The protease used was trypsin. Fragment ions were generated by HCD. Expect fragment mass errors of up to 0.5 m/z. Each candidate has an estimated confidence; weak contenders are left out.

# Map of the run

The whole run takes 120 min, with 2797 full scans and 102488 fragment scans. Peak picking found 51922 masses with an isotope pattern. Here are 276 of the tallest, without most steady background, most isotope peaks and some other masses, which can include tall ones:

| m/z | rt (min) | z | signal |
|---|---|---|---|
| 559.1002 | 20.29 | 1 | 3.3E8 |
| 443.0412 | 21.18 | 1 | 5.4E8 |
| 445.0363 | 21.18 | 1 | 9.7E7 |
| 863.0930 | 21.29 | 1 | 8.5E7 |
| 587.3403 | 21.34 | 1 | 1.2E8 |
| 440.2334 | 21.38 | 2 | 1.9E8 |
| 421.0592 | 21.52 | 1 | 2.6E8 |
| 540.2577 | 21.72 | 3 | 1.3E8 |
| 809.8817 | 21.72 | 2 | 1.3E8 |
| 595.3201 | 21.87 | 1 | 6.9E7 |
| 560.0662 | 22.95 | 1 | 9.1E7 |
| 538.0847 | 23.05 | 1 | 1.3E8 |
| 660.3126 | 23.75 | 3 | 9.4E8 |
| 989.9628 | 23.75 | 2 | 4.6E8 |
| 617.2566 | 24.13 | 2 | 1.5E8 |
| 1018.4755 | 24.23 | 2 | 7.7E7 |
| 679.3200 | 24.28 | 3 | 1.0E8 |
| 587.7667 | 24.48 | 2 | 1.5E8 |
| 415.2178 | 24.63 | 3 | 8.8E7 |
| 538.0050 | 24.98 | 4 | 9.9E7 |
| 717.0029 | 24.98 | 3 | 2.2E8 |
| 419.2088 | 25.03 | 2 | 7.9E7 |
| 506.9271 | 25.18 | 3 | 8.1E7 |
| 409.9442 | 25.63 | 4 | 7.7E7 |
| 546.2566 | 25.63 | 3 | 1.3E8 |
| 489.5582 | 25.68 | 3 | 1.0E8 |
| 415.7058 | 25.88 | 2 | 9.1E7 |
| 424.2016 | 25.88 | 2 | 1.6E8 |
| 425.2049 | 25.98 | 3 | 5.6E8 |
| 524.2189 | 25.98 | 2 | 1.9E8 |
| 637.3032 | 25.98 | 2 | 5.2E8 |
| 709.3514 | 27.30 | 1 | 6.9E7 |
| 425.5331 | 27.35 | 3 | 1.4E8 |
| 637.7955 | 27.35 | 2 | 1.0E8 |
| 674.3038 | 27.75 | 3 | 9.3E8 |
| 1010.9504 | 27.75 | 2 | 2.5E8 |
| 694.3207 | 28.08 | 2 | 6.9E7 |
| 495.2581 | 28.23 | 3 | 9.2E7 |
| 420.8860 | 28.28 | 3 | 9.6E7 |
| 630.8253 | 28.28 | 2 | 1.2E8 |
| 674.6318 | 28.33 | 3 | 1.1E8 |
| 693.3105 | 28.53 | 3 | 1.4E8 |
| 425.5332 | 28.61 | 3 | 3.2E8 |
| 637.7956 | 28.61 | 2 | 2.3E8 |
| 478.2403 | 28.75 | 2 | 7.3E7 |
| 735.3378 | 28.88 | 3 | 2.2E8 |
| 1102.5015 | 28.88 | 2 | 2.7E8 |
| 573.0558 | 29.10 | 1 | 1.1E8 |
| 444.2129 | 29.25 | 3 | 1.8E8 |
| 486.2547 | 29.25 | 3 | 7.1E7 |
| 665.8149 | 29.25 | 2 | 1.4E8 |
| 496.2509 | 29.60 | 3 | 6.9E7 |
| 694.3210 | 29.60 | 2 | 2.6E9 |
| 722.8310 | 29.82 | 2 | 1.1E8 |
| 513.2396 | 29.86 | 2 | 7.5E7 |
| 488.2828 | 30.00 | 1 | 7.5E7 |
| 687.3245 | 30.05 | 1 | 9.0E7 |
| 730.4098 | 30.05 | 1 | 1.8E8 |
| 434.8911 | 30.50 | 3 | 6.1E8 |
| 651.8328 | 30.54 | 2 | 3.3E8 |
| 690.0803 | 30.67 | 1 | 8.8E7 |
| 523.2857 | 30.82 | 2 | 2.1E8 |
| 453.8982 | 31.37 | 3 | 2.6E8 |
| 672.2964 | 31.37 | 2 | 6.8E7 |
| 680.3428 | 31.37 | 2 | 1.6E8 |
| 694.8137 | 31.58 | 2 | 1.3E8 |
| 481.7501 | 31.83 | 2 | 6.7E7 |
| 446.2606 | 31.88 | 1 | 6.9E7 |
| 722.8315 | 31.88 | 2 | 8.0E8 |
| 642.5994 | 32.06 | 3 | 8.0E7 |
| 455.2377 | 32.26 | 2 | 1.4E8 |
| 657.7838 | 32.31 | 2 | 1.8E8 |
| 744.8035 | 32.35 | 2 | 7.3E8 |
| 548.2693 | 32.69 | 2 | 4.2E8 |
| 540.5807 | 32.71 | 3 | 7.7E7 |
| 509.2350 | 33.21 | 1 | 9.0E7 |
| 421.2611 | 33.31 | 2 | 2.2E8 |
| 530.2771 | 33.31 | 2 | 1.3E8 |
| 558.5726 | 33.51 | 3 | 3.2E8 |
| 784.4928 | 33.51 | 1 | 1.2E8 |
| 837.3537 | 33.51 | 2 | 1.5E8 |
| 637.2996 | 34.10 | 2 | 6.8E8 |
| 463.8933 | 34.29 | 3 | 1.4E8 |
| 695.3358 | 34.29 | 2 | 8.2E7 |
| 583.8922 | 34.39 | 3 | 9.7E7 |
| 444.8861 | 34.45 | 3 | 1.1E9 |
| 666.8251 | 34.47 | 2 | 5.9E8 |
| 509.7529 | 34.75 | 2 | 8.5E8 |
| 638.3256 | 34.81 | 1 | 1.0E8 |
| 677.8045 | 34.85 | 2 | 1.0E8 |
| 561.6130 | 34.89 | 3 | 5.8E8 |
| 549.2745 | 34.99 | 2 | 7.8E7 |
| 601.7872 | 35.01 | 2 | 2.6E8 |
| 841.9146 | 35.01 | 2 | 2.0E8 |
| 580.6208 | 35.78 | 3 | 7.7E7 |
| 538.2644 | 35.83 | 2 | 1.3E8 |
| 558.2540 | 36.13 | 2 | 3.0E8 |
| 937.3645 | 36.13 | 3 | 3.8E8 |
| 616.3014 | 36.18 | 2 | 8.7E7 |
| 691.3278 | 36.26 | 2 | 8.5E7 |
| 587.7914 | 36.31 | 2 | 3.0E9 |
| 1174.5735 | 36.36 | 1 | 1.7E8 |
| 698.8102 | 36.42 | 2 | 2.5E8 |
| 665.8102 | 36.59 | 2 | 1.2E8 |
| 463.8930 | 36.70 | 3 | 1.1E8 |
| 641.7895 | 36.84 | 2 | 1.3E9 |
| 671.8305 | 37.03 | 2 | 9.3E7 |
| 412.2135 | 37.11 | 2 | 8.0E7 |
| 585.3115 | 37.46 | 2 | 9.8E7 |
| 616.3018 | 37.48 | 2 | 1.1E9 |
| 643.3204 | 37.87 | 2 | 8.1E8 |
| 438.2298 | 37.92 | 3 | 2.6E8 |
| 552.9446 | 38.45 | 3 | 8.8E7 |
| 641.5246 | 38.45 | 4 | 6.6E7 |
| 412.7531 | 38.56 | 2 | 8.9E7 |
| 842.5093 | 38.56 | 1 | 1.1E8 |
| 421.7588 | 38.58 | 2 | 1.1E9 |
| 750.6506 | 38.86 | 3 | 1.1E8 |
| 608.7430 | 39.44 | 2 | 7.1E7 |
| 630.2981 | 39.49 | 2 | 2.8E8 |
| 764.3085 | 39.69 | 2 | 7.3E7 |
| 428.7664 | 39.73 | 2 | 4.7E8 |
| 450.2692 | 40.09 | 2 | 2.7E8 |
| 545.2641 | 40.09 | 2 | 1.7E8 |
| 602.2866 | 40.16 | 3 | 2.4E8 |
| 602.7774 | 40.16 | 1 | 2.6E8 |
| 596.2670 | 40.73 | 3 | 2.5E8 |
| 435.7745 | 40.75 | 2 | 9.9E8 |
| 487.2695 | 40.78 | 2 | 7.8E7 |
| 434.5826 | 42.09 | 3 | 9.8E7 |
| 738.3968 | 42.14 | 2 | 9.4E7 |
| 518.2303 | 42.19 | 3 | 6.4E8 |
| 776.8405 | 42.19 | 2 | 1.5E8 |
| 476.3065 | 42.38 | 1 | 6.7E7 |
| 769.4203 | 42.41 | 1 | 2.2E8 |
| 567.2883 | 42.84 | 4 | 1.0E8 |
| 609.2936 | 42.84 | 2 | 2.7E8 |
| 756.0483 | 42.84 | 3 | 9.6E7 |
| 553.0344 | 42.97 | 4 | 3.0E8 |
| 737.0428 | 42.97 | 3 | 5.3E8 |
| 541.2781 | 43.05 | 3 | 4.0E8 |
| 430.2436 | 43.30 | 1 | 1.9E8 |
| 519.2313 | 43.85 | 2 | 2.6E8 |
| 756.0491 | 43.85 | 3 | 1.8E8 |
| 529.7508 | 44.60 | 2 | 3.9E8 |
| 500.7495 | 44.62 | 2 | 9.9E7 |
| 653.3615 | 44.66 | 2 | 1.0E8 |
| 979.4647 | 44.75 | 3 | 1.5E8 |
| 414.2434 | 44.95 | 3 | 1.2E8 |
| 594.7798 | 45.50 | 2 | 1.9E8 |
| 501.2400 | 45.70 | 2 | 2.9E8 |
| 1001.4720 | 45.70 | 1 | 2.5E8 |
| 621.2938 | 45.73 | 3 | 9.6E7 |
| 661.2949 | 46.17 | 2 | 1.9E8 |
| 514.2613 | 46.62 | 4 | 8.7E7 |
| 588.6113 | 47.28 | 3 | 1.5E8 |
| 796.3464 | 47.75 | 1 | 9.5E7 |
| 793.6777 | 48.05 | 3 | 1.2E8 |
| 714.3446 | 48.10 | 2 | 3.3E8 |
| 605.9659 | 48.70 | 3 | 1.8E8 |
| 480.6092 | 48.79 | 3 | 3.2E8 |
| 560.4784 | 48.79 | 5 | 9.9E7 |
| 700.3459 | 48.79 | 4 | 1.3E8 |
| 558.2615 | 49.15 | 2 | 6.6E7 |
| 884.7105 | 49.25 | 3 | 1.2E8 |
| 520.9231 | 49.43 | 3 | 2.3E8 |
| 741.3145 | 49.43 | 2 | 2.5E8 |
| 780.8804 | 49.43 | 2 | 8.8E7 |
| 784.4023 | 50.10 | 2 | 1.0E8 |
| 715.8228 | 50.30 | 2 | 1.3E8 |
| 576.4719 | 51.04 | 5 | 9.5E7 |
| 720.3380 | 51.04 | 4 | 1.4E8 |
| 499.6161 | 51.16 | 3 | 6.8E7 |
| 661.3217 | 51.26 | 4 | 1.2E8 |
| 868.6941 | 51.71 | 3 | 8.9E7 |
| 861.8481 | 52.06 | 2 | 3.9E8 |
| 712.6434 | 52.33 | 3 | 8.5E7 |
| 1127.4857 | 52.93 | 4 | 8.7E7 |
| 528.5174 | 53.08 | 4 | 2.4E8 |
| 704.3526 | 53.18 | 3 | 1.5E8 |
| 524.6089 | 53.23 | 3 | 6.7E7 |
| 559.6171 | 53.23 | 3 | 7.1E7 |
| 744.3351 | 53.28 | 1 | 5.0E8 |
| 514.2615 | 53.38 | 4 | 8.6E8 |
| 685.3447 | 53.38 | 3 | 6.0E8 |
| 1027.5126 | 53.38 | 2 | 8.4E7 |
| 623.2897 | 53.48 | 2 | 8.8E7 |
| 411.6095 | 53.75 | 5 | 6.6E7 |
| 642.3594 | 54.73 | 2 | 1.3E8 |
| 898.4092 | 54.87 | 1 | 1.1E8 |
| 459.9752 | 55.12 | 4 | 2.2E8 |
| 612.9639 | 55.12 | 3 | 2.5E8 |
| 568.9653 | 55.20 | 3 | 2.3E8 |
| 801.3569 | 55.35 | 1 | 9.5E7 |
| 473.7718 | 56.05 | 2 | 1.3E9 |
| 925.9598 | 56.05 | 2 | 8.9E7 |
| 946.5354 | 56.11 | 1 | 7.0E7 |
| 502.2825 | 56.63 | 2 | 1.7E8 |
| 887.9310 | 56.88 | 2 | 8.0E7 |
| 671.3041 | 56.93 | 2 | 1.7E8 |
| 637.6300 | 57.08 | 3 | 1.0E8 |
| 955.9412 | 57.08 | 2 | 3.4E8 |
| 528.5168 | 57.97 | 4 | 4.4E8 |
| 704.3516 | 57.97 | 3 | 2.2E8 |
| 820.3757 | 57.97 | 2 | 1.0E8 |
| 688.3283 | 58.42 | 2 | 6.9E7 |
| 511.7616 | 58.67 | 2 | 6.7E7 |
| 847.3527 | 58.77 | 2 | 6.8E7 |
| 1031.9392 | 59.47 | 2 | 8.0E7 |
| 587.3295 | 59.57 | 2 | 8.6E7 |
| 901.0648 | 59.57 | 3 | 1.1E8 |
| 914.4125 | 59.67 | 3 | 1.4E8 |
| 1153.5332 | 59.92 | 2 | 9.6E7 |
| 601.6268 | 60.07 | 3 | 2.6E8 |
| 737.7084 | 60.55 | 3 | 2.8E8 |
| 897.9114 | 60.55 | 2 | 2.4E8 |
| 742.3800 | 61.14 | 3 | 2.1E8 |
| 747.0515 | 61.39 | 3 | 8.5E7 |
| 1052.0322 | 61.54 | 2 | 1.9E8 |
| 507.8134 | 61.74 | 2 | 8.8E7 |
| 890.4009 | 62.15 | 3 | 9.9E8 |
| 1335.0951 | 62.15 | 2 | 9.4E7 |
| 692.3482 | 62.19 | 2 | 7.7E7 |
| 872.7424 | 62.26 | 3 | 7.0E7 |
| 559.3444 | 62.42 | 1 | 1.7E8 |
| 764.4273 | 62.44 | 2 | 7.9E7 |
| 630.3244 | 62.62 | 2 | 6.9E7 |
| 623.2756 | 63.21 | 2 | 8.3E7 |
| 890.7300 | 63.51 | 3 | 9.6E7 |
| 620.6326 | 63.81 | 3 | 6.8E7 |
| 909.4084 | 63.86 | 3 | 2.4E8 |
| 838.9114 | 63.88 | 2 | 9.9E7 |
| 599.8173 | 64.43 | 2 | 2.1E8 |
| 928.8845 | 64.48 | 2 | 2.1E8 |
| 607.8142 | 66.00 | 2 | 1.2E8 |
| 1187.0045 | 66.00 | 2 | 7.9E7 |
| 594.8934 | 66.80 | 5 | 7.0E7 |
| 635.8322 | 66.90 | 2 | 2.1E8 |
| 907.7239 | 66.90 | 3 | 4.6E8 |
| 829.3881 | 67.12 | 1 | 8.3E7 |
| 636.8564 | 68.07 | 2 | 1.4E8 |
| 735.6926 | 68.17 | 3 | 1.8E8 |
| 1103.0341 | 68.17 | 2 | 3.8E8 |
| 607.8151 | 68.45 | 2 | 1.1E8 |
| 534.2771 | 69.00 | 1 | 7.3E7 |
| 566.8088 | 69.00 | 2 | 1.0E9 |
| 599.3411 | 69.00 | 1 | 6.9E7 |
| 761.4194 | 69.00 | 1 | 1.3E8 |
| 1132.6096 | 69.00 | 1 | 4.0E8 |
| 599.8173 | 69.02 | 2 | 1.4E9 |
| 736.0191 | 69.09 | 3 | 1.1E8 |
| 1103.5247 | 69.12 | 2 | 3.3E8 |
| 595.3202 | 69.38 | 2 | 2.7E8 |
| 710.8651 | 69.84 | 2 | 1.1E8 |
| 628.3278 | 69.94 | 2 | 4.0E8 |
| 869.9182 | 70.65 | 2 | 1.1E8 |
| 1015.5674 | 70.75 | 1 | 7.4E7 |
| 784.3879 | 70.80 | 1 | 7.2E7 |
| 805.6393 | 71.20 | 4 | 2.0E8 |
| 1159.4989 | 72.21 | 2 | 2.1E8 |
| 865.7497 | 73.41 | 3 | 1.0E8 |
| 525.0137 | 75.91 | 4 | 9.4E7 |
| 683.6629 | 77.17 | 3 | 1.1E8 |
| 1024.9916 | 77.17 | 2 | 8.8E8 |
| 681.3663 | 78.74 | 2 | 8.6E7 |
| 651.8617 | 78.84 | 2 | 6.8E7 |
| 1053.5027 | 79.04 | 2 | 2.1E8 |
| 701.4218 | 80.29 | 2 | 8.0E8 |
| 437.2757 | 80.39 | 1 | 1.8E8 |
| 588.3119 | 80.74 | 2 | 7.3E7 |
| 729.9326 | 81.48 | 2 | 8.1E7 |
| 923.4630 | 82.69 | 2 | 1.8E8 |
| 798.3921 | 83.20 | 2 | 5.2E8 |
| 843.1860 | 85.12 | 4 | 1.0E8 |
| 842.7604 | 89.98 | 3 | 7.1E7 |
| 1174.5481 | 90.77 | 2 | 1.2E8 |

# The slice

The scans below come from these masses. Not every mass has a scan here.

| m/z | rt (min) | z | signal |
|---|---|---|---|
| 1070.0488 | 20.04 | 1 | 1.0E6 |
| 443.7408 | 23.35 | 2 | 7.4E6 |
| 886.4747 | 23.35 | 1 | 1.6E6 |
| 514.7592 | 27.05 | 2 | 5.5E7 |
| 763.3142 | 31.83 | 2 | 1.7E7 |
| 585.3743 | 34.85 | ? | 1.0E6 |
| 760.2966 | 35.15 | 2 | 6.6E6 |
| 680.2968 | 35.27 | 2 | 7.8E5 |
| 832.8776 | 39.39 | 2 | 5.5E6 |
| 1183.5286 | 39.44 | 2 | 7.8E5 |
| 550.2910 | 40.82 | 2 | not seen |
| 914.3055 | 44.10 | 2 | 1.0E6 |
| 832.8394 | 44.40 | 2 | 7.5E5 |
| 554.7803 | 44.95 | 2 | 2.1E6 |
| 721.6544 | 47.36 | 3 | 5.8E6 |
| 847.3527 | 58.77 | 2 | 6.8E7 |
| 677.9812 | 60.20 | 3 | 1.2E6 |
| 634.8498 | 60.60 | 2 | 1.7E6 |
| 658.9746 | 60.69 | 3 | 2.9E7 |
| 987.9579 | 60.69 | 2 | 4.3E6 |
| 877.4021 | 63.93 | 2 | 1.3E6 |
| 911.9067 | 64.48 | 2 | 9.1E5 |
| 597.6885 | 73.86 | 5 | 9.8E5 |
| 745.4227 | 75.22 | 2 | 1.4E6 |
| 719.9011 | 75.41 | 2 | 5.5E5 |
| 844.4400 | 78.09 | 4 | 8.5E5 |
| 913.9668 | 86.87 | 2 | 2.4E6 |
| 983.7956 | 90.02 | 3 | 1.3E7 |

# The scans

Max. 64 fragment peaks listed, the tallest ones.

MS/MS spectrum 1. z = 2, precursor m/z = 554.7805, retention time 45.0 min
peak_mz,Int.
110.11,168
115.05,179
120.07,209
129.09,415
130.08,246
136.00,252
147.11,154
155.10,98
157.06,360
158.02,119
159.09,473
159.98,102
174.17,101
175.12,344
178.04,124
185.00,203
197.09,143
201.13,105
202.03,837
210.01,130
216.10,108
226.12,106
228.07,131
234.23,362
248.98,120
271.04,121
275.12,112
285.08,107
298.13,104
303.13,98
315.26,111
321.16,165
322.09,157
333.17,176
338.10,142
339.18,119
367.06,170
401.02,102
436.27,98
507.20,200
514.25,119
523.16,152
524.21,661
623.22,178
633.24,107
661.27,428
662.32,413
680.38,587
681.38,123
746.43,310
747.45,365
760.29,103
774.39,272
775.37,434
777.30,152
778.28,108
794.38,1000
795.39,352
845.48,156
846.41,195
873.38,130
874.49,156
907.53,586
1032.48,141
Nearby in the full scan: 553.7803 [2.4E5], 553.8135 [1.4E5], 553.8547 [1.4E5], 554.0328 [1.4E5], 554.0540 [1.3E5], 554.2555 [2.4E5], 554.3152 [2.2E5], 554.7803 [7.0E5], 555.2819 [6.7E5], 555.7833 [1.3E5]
Peak assignments:
* 175.12 = y1 +R
* 338.10 = y2 +Y
* 524.21 = y3 +W
* 623.22 = y4 +V
* 680.38 = y5 +G
* 794.38 = y6 +N
* 907.53 = y7 +L
* 202.03 = b2 +SN
* 315.26 = b3 +L
* 157.06 = y1-H2O
* 321.16 = y2-NH3
* 507.20 = y3-NH3
* 185.00 = b2-NH3
* 298.13 = b3-NH3
* 136.00 = Y immonium
* 159.09 = W immonium
* 681.38 = y5 isotope
* 795.39 = y6 isotope
Assignment: SNLNGVWYR (0.99)

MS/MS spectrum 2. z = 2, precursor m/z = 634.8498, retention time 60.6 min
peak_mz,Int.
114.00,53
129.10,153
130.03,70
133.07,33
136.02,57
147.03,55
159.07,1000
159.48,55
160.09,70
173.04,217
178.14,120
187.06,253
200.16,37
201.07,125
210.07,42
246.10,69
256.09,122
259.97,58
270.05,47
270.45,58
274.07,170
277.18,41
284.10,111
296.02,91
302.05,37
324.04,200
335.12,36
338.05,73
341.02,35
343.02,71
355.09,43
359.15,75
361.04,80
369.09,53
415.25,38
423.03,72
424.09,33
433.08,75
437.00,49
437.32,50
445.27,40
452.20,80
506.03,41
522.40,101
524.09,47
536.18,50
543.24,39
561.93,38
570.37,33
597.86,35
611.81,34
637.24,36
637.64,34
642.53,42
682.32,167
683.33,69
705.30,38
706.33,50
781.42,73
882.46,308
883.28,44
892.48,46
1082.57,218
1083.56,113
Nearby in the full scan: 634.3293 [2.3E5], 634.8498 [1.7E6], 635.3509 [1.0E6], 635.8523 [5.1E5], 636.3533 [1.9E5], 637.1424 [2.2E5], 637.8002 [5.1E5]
Peak assignments:
* 147.03 = y1 +K
* 522.40 = y4 +YIV
* 682.32 = y5 +C(cam)
* 781.42 = y6 +V
* 882.46 = y7 +T
* 1082.57 = y9 +SL
* 187.06 = b2 +SV
* 274.07 = b3 +S
* 129.10 = y1-H2O
* 256.09 = b3-H2O
* 369.09 = b4-H2O
* 892.48 = b8-H2O
* 159.07 = a2
* 136.02 = Y immonium
* 683.33 = y5 isotope
* 883.28 = y7 isotope
* 1083.56 = y9 isotope
Assignment: SVSLTVC(cam)YIVK (0.99)

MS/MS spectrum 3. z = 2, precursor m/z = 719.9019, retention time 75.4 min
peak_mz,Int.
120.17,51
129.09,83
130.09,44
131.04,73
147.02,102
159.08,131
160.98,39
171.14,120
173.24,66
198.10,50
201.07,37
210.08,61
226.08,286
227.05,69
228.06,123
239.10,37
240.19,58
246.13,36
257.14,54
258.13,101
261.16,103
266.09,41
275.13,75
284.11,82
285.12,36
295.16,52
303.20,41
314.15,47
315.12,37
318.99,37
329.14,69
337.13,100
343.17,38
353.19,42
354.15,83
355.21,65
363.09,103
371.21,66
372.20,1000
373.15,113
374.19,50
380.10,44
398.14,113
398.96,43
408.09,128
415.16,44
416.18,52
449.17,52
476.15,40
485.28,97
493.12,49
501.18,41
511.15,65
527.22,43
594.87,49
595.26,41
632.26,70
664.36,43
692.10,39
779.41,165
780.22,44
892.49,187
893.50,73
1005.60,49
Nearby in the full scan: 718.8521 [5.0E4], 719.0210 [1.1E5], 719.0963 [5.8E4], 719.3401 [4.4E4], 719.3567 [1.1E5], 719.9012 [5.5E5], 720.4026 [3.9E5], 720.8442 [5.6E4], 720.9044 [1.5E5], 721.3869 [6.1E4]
Peak assignments:
* 147.02 = y1 +K
* 275.13 = y2 +Q
* 372.20 = y3 +P
* 485.28 = y4 +L
* 779.41 = y6 +FF
* 892.49 = y7 +I
* 1005.60 = y8 +I
* 159.08 = b2 +TG
* 246.13 = b3 +S
* 129.09 = y1-H2O
* 257.14 = y2-H2O
* 258.13 = y2-NH3
* 354.15 = y3-H2O
* 228.06 = b3-H2O
* 329.14 = b4-H2O
* 416.18 = b5-H2O
* 131.04 = a2
* 120.17 = F immonium
* 373.15 = y3 isotope
* 780.22 = y6 isotope
* 893.50 = y7 isotope
Assignment: TGSTSIIFFLPQK (0.99)

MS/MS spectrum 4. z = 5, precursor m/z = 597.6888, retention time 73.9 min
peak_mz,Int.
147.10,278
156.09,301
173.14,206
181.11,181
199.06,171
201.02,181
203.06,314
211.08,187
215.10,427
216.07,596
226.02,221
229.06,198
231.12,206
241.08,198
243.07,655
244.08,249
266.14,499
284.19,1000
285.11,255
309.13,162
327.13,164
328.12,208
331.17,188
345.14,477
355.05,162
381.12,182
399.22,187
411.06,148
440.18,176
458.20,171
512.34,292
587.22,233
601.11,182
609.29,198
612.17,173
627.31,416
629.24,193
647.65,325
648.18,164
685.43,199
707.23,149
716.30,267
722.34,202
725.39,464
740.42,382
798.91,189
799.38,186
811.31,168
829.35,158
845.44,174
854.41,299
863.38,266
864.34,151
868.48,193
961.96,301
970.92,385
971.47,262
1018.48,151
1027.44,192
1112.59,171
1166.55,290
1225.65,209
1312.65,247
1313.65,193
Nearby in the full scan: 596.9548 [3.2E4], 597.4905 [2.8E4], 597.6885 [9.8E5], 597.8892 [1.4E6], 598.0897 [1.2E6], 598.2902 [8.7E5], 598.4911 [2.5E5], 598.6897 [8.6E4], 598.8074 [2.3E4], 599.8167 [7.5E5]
Peak assignments:
* 147.10 = y1 +K
* 331.17 = y3 +PS
* 215.10 = y4^2 +P
* 1166.55 = y11
* 863.38 = y18^2
* 345.14 = b7^2
* 845.44 = b17^2
* 226.02 = b2-H2O
* 399.22 = b4-NH3
* 216.07 = a2
* 243.07 = y5^2 or b5-H2O^2
* 601.11 = b6-NH3 or b11^2
Assignment: RSDGSDAWPTQGSSLGSGASSQEHLGPPSK at M+1 (0.45); or TIPAEYMRTITDISANMC(cam)HATIYSPK (0.25)
Another sequence also explains some of the peaks.

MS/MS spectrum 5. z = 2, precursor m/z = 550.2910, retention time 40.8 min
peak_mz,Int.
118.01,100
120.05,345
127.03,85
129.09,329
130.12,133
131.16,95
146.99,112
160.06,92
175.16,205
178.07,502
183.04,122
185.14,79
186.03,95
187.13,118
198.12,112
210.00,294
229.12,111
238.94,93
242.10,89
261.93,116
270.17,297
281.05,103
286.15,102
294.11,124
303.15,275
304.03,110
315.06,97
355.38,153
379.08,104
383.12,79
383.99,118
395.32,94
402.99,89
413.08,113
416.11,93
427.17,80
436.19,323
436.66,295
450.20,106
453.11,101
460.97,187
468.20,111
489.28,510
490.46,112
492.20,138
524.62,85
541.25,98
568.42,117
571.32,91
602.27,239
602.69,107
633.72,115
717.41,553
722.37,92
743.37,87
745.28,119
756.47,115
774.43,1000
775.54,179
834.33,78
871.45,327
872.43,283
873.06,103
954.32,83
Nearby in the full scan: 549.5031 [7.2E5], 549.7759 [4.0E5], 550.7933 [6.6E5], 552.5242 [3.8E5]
Peak assignments:
* 175.16 = y1 +R
* 303.15 = y2 +Q
* 489.28 = y4 +SV
* 602.27 = y5 +L
* 717.41 = y6 +D
* 774.43 = y7 +G
* 871.45 = y8 +P
* 436.19 = y8^2
* 229.12 = b2 +LD
* 383.12 = b4 +PG
* 286.15 = y2-NH3
* 541.25 = prec-H2O^2
* 490.46 = y4 isotope
* 775.54 = y7 isotope
Assignment: LDPGDLSVQR (0.99)

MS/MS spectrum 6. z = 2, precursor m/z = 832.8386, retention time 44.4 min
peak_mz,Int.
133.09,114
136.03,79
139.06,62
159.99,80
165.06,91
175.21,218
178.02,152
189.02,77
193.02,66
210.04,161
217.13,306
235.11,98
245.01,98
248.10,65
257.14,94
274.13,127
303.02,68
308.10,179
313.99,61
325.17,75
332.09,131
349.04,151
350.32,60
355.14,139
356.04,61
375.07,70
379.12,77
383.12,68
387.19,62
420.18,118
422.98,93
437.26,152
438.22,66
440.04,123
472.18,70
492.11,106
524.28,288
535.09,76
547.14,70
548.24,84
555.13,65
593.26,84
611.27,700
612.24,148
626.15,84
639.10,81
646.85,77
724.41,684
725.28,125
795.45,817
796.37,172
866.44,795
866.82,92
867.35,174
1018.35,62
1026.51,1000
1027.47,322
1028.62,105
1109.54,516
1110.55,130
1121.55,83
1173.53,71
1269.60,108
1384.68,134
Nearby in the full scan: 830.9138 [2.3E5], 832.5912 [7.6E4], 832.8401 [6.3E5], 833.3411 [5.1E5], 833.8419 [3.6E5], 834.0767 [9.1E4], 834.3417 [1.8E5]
Peak assignments:
* 175.21 = y1 +R
* 274.13 = y2 +V
* 437.26 = y3 +Y
* 524.28 = y4 +S
* 611.27 = y5 +S
* 724.41 = y6 +L
* 795.45 = y7 +A
* 866.44 = y8 +A
* 1026.51 = y9 +C(cam)
* 1173.53 = y10 +M(ox)
* 217.13 = b2 +SE
* 332.09 = b3 +D
* 492.11 = b4 +C(cam)
* 639.10 = b5 +M(ox)
* 257.14 = y2-NH3
* 420.18 = y3-NH3
* 593.26 = y5-H2O
* 313.99 = b3-H2O
* 189.02 = a2
* 136.03 = Y immonium
* 612.24 = y5 isotope
* 725.28 = y6 isotope
* 796.37 = y7 isotope
* 1027.47 = y9 isotope
Assignment: SEDC(cam)M(ox)C(cam)AALSSYVR (0.99)

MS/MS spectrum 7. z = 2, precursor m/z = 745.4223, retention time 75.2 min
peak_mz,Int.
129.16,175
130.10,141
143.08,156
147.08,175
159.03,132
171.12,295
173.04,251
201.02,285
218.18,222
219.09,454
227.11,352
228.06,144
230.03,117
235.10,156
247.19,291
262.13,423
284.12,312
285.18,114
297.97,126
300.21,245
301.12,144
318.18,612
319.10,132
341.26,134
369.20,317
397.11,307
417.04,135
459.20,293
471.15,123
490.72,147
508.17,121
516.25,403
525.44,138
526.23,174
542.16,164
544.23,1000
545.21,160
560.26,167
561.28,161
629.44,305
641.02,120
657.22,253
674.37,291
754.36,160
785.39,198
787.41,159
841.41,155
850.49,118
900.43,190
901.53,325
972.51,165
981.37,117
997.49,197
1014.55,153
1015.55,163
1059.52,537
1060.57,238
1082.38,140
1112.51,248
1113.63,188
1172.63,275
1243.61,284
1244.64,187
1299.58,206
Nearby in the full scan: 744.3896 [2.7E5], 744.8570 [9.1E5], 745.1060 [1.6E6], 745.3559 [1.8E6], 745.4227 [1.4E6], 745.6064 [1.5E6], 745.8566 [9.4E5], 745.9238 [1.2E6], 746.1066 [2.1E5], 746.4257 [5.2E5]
Peak assignments:
* 262.13 = y2 +SR
* 674.37 = y6
* 787.41 = y7 +L
* 901.53 = y8 +N
* 972.51 = y9 +A
* 1059.52 = y10 +S
* 1172.63 = y11 +L
* 1243.61 = y12 +A
* 247.19 = b2 +VF
* 318.18 = b3 +A
* 544.23 = y5-NH3
* 300.21 = b3-H2O
* 219.09 = a2
* 545.21 = y5-NH3 isotope
* 1060.57 = y10 isotope
* 1244.64 = y12 isotope
Assignment: VFALSANLIAIDSR (0.99)

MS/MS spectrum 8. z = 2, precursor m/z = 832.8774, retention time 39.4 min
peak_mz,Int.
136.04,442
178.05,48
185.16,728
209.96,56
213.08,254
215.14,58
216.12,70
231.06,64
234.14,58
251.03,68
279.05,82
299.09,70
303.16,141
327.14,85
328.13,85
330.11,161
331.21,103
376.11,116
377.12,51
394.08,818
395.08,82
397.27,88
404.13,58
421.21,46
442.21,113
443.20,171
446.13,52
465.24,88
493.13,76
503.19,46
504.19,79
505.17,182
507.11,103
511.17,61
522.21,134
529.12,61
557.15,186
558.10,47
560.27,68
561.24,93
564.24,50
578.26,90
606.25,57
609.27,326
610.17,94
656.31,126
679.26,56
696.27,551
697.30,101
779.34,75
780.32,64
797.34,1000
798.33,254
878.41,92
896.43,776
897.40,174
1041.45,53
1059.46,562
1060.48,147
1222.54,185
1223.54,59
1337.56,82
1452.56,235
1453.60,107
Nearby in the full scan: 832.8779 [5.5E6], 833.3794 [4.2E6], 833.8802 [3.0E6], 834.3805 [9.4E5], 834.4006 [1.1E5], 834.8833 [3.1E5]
Peak assignments:
* 234.14 = y2 +SK
* 394.08 = y3 +C(cam)
* 522.21 = y4 +Q
* 609.27 = y5 +S
* 696.27 = y6 +S
* 797.34 = y7 +T
* 896.43 = y8 +V
* 1059.46 = y9 +Y
* 1222.54 = y10 +Y
* 1337.56 = y11 +D
* 1452.56 = y12 +D
* 213.08 = b2 +LV
* 328.13 = b3 +D
* 443.20 = b4 +D
* 606.25 = b5 +Y
* 216.12 = y2-H2O
* 376.11 = y3-H2O
* 504.19 = y4-H2O
* 505.17 = y4-NH3
* 679.26 = y6-NH3
* 779.34 = y7-H2O
* 878.41 = y8-H2O
* 1041.45 = y9-H2O
* 185.16 = a2
* 578.26 = a5
* 136.04 = Y immonium
* 395.08 = y3 isotope
* 610.17 = y5 isotope
* 697.30 = y6 isotope
* 798.33 = y7 isotope
* 897.40 = y8 isotope
* 1060.48 = y9 isotope
* 1223.54 = y10 isotope
* 1453.60 = y12 isotope
Assignment: LVDDYYVTSSQC(cam)SK (0.99)

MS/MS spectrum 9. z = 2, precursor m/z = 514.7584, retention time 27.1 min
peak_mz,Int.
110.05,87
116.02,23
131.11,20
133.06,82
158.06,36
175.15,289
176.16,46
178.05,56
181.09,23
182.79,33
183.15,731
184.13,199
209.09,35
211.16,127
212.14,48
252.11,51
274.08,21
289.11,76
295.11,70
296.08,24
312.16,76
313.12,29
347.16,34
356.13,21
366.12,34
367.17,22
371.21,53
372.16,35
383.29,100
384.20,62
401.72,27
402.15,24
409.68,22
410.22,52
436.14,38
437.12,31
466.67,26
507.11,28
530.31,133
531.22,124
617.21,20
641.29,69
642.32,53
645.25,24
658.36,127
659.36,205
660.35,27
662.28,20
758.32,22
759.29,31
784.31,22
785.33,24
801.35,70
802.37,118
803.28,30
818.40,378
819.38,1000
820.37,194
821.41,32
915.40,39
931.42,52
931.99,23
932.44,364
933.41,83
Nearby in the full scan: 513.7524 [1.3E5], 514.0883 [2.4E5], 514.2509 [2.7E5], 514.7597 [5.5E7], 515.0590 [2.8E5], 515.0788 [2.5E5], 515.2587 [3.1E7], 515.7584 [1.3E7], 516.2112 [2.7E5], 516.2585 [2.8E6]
Peak assignments:
* 175.15 = y1 +R
* 312.16 = y2 +H
* 383.29 = y3 +A
* 530.31 = y4 +F
* 658.36 = y5 +Q
* 818.40 = y6 +C(cam)
* 409.68 = y6^2
* 931.42 = y7 +I
* 211.16 = b2 +PI
* 371.21 = b3 +C(cam)
* 641.29 = y5-NH3
* 801.35 = y6-NH3
* 183.15 = a2
* 110.05 = H immonium
Assignment: PIC(cam)QFAHR (0.99)

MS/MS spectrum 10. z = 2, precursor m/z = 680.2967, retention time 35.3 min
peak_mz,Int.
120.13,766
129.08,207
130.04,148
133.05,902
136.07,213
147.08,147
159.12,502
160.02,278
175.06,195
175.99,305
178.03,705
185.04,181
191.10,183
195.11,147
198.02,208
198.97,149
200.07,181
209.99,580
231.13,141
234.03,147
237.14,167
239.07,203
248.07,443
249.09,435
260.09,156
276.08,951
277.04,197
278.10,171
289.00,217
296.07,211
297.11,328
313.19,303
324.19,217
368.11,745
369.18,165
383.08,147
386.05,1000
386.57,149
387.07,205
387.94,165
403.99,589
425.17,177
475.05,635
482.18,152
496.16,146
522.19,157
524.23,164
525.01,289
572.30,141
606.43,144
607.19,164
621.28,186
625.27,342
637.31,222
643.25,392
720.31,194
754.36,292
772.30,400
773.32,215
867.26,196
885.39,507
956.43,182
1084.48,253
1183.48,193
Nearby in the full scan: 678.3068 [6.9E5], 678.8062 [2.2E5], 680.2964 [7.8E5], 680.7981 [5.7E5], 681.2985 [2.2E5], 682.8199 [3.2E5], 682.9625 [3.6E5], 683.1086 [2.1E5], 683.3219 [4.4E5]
Peak assignments:
* 249.09 = y2 +TE
* 572.30 = y5 +SVH
* 643.25 = y6 +A
* 772.30 = y7 +E
* 386.57 = y7^2
* 885.39 = y8 +L
* 956.43 = y9 +A
* 1084.48 = y10 +Q
* 276.08 = b2 +DC(cam)
* 403.99 = b3 +Q
* 475.05 = b4 +A
* 231.13 = y2-H2O
* 368.11 = y3-H2O
* 248.07 = a2
* 386.05 = y3 or b3-H2O
* 369.18 = y3-H2O isotope
* 773.32 = y7 isotope
Assignment: DC(cam)QALEASVHTE (0.99)

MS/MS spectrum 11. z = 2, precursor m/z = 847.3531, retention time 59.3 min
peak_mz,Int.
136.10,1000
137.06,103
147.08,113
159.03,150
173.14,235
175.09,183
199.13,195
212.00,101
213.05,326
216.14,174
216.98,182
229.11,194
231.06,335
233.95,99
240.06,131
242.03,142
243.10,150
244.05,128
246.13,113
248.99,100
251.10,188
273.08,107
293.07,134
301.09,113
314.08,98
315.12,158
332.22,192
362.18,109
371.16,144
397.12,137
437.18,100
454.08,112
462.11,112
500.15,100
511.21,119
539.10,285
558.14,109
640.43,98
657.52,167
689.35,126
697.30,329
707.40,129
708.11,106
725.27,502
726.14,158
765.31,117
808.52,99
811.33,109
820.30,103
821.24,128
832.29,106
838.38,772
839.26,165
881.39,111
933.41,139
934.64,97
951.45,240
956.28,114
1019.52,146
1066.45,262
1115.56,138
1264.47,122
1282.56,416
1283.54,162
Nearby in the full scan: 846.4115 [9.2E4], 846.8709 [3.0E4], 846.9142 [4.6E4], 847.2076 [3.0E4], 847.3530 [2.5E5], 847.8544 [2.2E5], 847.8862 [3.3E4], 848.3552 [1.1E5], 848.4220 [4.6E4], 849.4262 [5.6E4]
Peak assignments:
* 248.99 = y2 +ET
* 539.10 = b5
* 725.27 = b6 +W
* 951.45 = b8 +II
* 1066.45 = b9 +D
* 1282.56 = b11 +TD
* 231.06 = y2-H2O
* 820.30 = b7-H2O
* 821.24 = b7-NH3
* 933.41 = b8-H2O
* 1264.47 = b11-H2O
* 511.21 = a5
* 697.30 = a6
* 136.10 = Y immonium
* 159.03 = W immonium
* 726.14 = b6 isotope
* 1283.54 = b11 isotope
Assignment: GNDDHWIIDTDYET (0.98)

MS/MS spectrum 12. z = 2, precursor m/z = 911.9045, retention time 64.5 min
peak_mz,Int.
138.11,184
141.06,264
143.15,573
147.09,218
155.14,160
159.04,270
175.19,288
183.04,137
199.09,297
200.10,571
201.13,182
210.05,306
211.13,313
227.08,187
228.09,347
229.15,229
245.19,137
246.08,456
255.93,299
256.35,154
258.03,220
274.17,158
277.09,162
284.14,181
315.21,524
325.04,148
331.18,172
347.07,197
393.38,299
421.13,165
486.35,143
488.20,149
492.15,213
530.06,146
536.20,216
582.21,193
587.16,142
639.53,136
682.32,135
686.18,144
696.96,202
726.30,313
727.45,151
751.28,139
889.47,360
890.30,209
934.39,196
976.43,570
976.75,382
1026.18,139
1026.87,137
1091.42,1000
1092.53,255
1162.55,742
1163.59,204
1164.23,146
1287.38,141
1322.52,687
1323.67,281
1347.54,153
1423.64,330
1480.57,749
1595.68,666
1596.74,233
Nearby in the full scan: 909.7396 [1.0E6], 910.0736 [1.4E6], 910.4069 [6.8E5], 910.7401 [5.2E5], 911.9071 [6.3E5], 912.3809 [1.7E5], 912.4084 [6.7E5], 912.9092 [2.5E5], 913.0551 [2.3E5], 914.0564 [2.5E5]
Peak assignments:
* 175.19 = y1 +R
* 246.08 = y2 +A
* 492.15 = y4 +VF
* 726.30 = y6 +SF
* 889.47 = y7 +Y
* 976.43 = y8 +S
* 1091.42 = y9 +D
* 1162.55 = y10 +A
* 582.21 = y10^2
* 1322.52 = y11 +C(cam)
* 1423.64 = y12 +T
* 1480.57 = y13 +G
* 1595.68 = y14 +D
* 228.09 = b2 +NL
* 934.39 = b9
* 210.05 = b2-H2O
* 211.13 = b2-NH3
* 325.04 = b3-H2O
* 200.10 = a2
* 315.21 = a3
* 727.45 = y6 isotope
* 890.30 = y7 isotope
* 1092.53 = y9 isotope
* 1163.59 = y10 isotope
* 1323.67 = y11 isotope
* 1596.74 = y14 isotope
Assignment: NLDGTC(cam)ADSYSFVFAR (0.99)

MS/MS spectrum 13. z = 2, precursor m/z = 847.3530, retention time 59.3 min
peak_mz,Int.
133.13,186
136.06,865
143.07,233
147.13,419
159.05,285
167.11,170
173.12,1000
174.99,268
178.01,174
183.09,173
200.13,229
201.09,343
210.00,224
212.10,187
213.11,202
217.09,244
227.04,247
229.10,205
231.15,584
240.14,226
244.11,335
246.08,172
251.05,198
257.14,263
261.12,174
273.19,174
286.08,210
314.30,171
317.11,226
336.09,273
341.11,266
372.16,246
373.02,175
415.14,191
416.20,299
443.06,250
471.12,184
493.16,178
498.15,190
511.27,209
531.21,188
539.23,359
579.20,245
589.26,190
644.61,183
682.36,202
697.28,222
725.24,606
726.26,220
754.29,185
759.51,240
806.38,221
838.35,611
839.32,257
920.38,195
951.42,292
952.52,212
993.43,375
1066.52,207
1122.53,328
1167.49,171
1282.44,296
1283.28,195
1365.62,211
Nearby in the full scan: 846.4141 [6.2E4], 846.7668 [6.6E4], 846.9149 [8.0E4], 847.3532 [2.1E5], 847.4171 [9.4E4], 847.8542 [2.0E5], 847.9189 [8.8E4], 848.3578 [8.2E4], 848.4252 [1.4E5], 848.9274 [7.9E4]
The same precursor as scan 11 and at about the same time. Recurring here: that scan's b5, b6, b8, b9 and b11.
Peak assignments:
* 539.23 = b5
* 725.24 = b6 +W
* 951.42 = b8 +II
* 1066.52 = b9 +D
* 1167.49 = b10 +T
* 1282.44 = b11 +D
* 511.27 = a5
* 697.28 = a6
* 136.06 = Y immonium
* 159.05 = W immonium
* 726.26 = b6 isotope
* 952.52 = b8 isotope
* 1283.28 = b11 isotope
Assignment: GNDDHWIIDTDYET (0.98)

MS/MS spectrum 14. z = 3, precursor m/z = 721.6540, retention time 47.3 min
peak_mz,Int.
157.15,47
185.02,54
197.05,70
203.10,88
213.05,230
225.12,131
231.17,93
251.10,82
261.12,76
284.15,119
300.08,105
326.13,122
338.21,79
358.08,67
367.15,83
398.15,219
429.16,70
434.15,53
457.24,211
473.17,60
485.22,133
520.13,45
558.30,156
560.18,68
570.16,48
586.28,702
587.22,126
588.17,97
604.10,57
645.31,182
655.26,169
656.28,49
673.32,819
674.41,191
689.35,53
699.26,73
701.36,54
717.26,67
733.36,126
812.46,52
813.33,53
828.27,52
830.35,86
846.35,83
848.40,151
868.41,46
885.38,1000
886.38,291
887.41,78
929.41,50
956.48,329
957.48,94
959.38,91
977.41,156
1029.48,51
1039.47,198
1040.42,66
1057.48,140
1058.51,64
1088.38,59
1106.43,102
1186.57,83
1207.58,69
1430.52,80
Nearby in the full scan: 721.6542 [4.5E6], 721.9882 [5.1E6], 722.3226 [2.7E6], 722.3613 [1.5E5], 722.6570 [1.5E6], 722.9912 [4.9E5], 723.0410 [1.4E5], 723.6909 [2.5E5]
Peak assignments:
* 261.12 = y2 +IE
* 398.15 = y3 +H
* 485.22 = y4 +S
* 733.36 = y6 +FT
* 367.15 = y6^2
* 848.40 = y7 +D
* 977.41 = y8 +E
* 1106.43 = y9 +E
* 1207.58 = y10 +T
* 604.10 = y10^2
* 358.08 = b3 +RSN
* 457.24 = b4 +V
* 673.32 = b6 +ES
* 885.38 = b8 +PD
* 956.48 = b9 +A
* 1057.48 = b10 +T
* 1186.57 = b11 +E
* 1430.52 = b13 +ED
* 830.35 = y7-H2O
* 959.38 = y8-H2O
* 1088.38 = y9-H2O
* 655.26 = b6-H2O
* 868.41 = b8-NH3
* 1039.47 = b10-H2O
* 558.30 = a5
* 645.31 = a6
* 586.28 = y5 or b5
* 674.41 = b6 isotope
* 886.38 = b8 isotope
* 957.48 = b9 isotope
* 1058.51 = b10 isotope
Assignment: RSNVESPDATEEDFTSHIE (0.99)

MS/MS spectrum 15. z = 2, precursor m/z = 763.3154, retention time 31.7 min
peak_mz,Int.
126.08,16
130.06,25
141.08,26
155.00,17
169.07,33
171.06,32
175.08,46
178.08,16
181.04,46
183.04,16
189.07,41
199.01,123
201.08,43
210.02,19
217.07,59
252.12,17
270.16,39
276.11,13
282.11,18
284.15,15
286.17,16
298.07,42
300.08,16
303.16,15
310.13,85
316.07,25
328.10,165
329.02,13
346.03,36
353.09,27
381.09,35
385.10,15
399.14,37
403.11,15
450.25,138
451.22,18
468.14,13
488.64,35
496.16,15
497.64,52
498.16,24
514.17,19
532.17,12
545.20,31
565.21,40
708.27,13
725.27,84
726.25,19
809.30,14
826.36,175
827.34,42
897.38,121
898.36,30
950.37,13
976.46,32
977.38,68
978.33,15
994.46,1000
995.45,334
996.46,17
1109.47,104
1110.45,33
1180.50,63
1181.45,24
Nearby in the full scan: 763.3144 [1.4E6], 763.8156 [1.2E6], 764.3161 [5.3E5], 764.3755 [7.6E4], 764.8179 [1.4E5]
Peak assignments:
* 175.08 = y1 +R
* 303.16 = y2 +Q
* 450.25 = y3 +F
* 565.21 = y4 +D
* 725.27 = y5 +C(cam)
* 826.36 = y6 +T
* 897.38 = y7 +A
* 994.46 = y8 +P
* 497.64 = y8^2
* 1109.47 = y9 +D
* 1180.50 = y10 +A
* 217.07 = b2 +ES
* 346.03 = b3 +E
* 976.46 = y8-H2O
* 977.38 = y8-NH3
* 199.01 = b2-H2O
* 328.10 = b3-H2O
* 399.14 = b4-H2O
* 189.07 = a2
* 451.22 = y3 isotope
* 726.25 = y5 isotope
* 827.34 = y6 isotope
* 898.36 = y7 isotope
* 978.33 = y8-NH3 isotope
* 995.45 = y8 isotope
* 1110.45 = y9 isotope
* 1181.45 = y10 isotope
Assignment: ESEADPATC(cam)DFQR (0.99)

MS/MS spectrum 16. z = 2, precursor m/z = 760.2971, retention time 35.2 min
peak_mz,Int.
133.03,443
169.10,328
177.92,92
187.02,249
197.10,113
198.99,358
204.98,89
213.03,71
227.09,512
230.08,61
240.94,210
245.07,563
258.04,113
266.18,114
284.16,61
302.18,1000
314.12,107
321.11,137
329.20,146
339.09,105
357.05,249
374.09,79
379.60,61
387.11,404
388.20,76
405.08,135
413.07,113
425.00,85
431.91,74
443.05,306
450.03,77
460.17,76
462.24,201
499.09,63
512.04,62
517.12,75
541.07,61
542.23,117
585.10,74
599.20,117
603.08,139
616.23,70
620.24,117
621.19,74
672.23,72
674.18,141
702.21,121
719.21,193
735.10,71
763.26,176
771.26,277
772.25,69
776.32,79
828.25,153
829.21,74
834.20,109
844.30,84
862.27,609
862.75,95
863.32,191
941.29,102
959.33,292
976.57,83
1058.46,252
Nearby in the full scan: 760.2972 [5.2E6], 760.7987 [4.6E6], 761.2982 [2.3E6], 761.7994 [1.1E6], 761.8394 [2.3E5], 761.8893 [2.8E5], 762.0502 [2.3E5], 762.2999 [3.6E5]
Peak assignments:
* 204.98 = y2 +EG
* 302.18 = y3 +P
* 462.24 = y4 +C(cam)
* 197.10 = b2 +VP
* 413.07 = b4 +TD
* 542.23 = b5 +E
* 702.21 = b6 +C(cam)
* 862.27 = b7 +C(cam)
* 959.33 = b8 +P
* 1058.46 = b9 +V
* 187.02 = y2-H2O
* 284.16 = y3-H2O
* 844.30 = b7-H2O
* 941.29 = b8-H2O
* 169.10 = a2
Assignment: VPTDEC(cam)C(cam)PVC(cam)PEG (0.99)

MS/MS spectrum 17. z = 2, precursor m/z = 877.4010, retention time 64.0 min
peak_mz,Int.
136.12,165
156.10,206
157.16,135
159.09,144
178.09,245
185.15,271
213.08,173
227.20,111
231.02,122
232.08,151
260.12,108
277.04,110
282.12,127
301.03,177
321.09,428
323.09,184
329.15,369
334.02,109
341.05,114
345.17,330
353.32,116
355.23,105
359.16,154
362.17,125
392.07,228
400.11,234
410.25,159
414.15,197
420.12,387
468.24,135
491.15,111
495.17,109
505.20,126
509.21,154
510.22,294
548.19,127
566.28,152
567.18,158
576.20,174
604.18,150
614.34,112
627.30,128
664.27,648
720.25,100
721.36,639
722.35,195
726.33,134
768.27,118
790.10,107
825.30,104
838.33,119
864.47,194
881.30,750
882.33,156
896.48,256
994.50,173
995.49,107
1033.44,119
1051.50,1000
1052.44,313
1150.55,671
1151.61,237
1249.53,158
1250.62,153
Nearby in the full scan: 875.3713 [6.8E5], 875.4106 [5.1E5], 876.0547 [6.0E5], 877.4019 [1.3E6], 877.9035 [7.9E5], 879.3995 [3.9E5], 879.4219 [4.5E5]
Peak assignments:
* 156.10 = y1 +H
* 227.20 = y2 +A
* 510.22 = y4 +PW
* 567.18 = y5 +G
* 664.27 = y6 +P
* 721.36 = y7 +G
* 881.30 = y8 +C(cam)
* 994.50 = y9 +L
* 1051.50 = y10 +G
* 1150.55 = y11 +V
* 1249.53 = y12 +V
* 185.15 = b2 +LA
* 345.17 = b3 +C(cam)
* 505.20 = b4 +C(cam)
* 604.18 = b5 +V
* 1033.44 = b9
* 576.20 = a5 or y11^2
* 159.09 = W immonium
* 722.35 = y7 isotope
* 882.33 = y8 isotope
* 995.49 = y9 isotope
* 1052.44 = y10 isotope
* 1151.61 = y11 isotope
* 1250.62 = y12 isotope
Assignment: LAC(cam)C(cam)VVGLC(cam)GPGPWAH (0.99)

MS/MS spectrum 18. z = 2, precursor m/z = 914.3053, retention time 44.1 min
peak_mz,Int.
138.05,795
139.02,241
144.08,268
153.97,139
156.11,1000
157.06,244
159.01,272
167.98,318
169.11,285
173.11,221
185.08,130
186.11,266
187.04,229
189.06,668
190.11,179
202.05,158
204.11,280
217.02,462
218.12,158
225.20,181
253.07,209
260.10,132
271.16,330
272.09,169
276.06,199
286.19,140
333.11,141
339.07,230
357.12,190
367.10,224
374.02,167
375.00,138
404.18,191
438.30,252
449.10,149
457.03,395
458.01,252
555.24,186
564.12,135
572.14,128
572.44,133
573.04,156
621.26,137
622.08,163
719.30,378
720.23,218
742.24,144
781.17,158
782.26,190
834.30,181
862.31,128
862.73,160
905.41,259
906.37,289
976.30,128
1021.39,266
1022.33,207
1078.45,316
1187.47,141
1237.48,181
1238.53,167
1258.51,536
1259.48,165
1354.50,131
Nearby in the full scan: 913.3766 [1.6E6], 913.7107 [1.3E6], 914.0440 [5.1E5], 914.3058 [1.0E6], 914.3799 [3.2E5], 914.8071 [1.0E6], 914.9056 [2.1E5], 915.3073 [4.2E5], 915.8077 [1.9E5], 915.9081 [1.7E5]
Peak assignments:
* 156.11 = y1 +H
* 271.16 = y2 +D
* 457.03 = y3 +W
* 572.14 = y4 +D
* 719.30 = y5 +F
* 834.30 = y6 +D
* 905.41 = y7 +A
* 1237.48 = y10 +C(cam)GD
* 217.02 = b2 +SE
* 138.05 = y1-H2O
* 253.07 = y2-H2O
* 976.30 = b10-H2O
* 189.06 = a2
* 159.01 = W immonium
* 720.23 = y5 isotope
* 1238.53 = y10 isotope
Assignment: SEDGSDC(cam)GDADFDWDH (0.99)

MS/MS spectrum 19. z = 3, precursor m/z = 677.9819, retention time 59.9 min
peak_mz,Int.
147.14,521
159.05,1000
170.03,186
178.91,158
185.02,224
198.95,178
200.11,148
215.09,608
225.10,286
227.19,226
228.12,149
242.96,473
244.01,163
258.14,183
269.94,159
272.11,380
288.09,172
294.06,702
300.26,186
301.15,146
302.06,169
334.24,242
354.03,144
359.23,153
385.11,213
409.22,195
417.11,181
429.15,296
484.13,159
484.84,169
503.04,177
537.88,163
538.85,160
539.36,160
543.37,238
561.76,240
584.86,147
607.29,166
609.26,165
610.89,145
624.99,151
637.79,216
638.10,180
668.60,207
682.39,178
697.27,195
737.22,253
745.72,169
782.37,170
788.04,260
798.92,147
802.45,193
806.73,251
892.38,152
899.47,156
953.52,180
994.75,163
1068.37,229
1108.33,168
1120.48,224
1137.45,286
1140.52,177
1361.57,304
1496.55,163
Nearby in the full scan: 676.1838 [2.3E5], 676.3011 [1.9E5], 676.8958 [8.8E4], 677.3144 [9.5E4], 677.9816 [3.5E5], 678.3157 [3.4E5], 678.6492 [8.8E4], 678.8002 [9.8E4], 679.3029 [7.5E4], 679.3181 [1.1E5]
Peak assignments:
* 147.14 = y1 +K
* 294.06 = y2 +F
* 409.22 = y3 +D
* 1137.45 = y9
* 637.79 = y10^2 +H
* 1361.57 = y11 +S
* 745.72 = y12^2 +E
* 802.45 = y13^2 +L
* 242.96 = b2 +IE
* 429.15 = b3 +W
* 225.10 = b2-H2O
* 682.39 = b11-H2O^2
* 215.09 = a2
* 159.05 = W immonium
Assignment: IEWLESHQD(cam)ADIEDFK (0.45); or IEWLESHQDAD(cam)IEDFK (0.15); or IEWLESH(cam)QDADIEDFK (0.05)
These differ only in where the modification sits.

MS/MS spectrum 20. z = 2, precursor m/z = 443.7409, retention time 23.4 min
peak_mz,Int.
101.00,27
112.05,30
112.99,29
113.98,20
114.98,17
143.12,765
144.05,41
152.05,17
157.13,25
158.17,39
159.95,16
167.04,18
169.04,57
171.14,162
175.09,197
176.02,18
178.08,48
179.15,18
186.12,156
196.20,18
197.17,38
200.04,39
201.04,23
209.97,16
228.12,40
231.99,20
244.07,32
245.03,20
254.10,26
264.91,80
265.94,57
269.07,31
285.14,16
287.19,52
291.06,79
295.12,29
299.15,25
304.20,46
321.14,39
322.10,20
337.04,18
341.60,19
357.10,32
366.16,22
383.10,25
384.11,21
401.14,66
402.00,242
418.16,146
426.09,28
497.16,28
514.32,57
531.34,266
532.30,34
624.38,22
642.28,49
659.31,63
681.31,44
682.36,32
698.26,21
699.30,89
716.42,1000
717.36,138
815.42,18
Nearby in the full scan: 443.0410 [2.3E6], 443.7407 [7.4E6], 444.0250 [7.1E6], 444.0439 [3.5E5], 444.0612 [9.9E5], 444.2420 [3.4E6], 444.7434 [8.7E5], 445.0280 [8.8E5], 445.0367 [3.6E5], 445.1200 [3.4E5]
Peak assignments:
* 175.09 = y1 +R
* 304.20 = y2 +E
* 418.16 = y3 +N
* 531.34 = y4 +L
* 659.31 = y5 +Q
* 716.42 = y6 +G
* 171.14 = b2 +AV
* 228.12 = b3 +G
* 157.13 = y1-H2O
* 158.17 = y1-NH3
* 287.19 = y2-NH3
* 401.14 = y3-NH3
* 514.32 = y4-NH3
* 699.30 = y6-NH3
* 143.12 = a2
* 532.30 = y4 isotope
* 717.36 = y6 isotope
Assignment: AVGQLNER (0.99)

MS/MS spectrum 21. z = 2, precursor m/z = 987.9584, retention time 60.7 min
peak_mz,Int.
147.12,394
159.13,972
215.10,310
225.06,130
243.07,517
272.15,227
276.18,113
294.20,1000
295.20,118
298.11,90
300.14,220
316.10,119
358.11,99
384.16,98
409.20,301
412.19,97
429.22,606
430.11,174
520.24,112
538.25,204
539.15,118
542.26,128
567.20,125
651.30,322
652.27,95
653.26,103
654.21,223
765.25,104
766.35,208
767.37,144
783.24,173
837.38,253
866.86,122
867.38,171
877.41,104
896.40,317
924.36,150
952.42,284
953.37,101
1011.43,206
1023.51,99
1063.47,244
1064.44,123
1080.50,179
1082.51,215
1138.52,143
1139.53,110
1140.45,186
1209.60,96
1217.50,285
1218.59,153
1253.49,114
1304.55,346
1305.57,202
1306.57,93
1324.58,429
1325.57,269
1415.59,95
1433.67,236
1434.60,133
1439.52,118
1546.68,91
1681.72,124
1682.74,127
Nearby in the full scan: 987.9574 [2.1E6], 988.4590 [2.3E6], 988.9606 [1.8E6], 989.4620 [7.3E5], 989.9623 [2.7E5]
Peak assignments:
* 147.12 = y1 +K
* 294.20 = y2 +F
* 409.20 = y3 +D
* 538.25 = y4 +E
* 651.30 = y5 +I
* 766.35 = y6 +D
* 837.38 = y7 +A
* 952.42 = y8 +D
* 1080.50 = y9 +Q
* 1217.50 = y10 +H
* 1304.55 = y11 +S
* 1433.67 = y12 +E
* 1546.68 = y13 +L
* 866.86 = y14^2 +W
* 243.07 = b2 +IE
* 429.22 = b3 +W
* 542.26 = b4 +L
* 1023.51 = b8
* 1138.52 = b9 +D
* 1209.60 = b10 +A
* 1324.58 = b11 +D
* 1681.72 = b14 +IED
* 276.18 = y2-H2O
* 520.24 = y4-H2O
* 1063.47 = y9-NH3
* 1415.59 = y12-H2O
* 225.06 = b2-H2O
* 412.19 = b3-NH3
* 877.41 = b7-H2O
* 215.10 = a2
* 867.38 = a7
* 653.26 = b5-H2O or y11^2
* 159.13 = W immonium
* 430.11 = b3 isotope
* 652.27 = y5 isotope
* 953.37 = y8 isotope
* 1064.44 = y9-NH3 isotope
* 1139.53 = b9 isotope
* 1218.59 = y10 isotope
* 1305.57 = y11 isotope
* 1325.57 = b11 isotope
* 1434.60 = y12 isotope
* 1682.74 = b14 isotope
Assignment: IEWLESHQDADIEDFK (0.99)

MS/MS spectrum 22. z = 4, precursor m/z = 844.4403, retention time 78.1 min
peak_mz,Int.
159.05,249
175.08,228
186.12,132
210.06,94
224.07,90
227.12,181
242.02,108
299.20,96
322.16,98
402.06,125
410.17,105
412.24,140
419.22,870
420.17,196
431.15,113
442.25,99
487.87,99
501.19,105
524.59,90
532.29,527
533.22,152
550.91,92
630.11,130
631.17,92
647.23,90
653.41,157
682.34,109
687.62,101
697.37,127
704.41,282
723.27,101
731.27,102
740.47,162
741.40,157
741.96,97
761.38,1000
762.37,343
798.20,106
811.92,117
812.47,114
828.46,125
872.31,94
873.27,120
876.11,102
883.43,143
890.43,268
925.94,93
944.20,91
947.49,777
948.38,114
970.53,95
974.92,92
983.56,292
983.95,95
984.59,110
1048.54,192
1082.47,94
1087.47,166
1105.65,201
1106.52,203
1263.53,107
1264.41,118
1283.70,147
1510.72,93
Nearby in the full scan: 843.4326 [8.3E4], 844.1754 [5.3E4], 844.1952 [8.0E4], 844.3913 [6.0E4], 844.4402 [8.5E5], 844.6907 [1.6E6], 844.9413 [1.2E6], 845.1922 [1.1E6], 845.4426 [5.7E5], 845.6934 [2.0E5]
Peak assignments:
* 175.08 = y1 +R
* 322.16 = y2 +F
* 419.22 = y3 +P
* 532.29 = y4 +I
* 647.23 = y5 +D
* 704.41 = y6 +G
* 761.38 = y7 +G
* 890.43 = y8 +E
* 947.49 = y9 +G
* 1048.54 = y10 +T
* 1105.65 = y11 +G
* 1263.53 = y13 +GT
* 653.41 = b6
* 740.47 = b7 +S
* 1283.70 = b12
* 811.92 = b15^2 +PEL
* 876.11 = b16^2 +Q
* 1087.47 = y11-H2O
* 224.07 = b2-H2O
* 420.17 = y3 isotope
* 533.22 = y4 isotope
* 762.37 = y7 isotope
* 948.38 = y9 isotope
Assignment: IKANLLSPFGKNPELQVDFGTGTGEGGDIPFR (0.99)

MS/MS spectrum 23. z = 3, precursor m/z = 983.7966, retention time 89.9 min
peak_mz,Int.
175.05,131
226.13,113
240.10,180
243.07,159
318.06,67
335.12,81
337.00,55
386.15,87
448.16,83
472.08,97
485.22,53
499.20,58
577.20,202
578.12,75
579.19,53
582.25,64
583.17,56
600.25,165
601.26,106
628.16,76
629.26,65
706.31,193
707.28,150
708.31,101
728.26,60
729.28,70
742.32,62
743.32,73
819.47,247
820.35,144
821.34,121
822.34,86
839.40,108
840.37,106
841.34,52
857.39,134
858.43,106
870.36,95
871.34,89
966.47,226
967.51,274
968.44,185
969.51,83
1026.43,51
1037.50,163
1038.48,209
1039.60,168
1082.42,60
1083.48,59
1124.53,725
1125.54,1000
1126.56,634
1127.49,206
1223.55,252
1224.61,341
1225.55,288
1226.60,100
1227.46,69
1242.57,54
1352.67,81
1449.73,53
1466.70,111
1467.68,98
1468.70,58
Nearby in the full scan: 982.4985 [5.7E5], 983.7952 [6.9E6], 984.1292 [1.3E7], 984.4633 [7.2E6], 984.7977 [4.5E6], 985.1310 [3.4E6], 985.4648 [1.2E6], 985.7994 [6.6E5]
Peak assignments:
* 175.05 = y1 +R
* 335.12 = y2 +C(cam)
* 448.16 = y3 +I
* 577.20 = y4 +E
* 706.31 = y5 +E
* 819.47 = y6 +L
* 966.47 = y7 +F
* 1037.50 = y8 +A
* 1124.53 = y9 +S
* 1223.55 = y10 +V
* 600.25 = b6
* 729.28 = b7 +E
* 857.39 = b8 +Q
* 1082.42 = b11 +PAG
* 1242.57 = b12 +C(cam)
* 743.32 = b14^2 +LE
* 318.06 = y2-NH3
* 240.10 = b2-H2O
* 582.25 = b6-H2O
* 839.40 = b8-H2O
* 1224.61 = b12-H2O
* 485.22 = a5
* 1038.48 = y18-NH3^2 or y18-H2O^2
* 578.12 = y4 isotope
* 820.35 = y6 isotope
Assignment: EKPTGSEQPAGC(cam)LENQVSAFLEEIC(cam)R (0.99)

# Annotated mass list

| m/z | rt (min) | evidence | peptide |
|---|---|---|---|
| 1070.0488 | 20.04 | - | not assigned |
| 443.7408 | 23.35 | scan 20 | AVGQLNER |
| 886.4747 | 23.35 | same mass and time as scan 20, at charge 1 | AVGQLNER |
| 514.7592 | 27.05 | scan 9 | PIC(cam)QFAHR |
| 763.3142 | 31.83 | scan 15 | ESEADPATC(cam)DFQR |
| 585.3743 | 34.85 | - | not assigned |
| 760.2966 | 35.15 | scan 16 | VPTDEC(cam)C(cam)PVC(cam)PEG |
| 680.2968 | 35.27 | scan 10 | DC(cam)QALEASVHTE |
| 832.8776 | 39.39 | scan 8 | LVDDYYVTSSQC(cam)SK |
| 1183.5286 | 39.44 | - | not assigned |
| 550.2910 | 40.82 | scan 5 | LDPGDLSVQR |
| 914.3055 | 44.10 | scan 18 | SEDGSDC(cam)GDADFDWDH |
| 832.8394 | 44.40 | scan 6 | SEDC(cam)M(ox)C(cam)AALSSYVR |
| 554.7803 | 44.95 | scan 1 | SNLNGVWYR |
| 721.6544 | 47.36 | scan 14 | RSNVESPDATEEDFTSHIE |
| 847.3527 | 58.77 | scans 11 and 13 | GNDDHWIIDTDYET |
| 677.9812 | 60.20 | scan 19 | IEWLESHQD(cam)ADIEDFK (only a guess) |
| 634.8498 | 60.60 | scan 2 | SVSLTVC(cam)YIVK |
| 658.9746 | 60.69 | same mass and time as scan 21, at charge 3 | IEWLESHQDADIEDFK |
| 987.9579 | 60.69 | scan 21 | IEWLESHQDADIEDFK |
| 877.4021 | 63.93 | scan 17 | LAC(cam)C(cam)VVGLC(cam)GPGPWAH |
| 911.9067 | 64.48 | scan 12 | NLDGTC(cam)ADSYSFVFAR |
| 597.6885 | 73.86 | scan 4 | RSDGSDAWPTQGSSLGSGASSQEHLGPPSK at M+1 (only a guess) |
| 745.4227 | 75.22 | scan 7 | VFALSANLIAIDSR |
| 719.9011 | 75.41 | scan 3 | TGSTSIIFFLPQK |
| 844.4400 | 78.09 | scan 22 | IKANLLSPFGKNPELQVDFGTGTGEGGDIPFR |
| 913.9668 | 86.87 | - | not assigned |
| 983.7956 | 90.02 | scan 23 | EKPTGSEQPAGC(cam)LENQVSAFLEEIC(cam)R |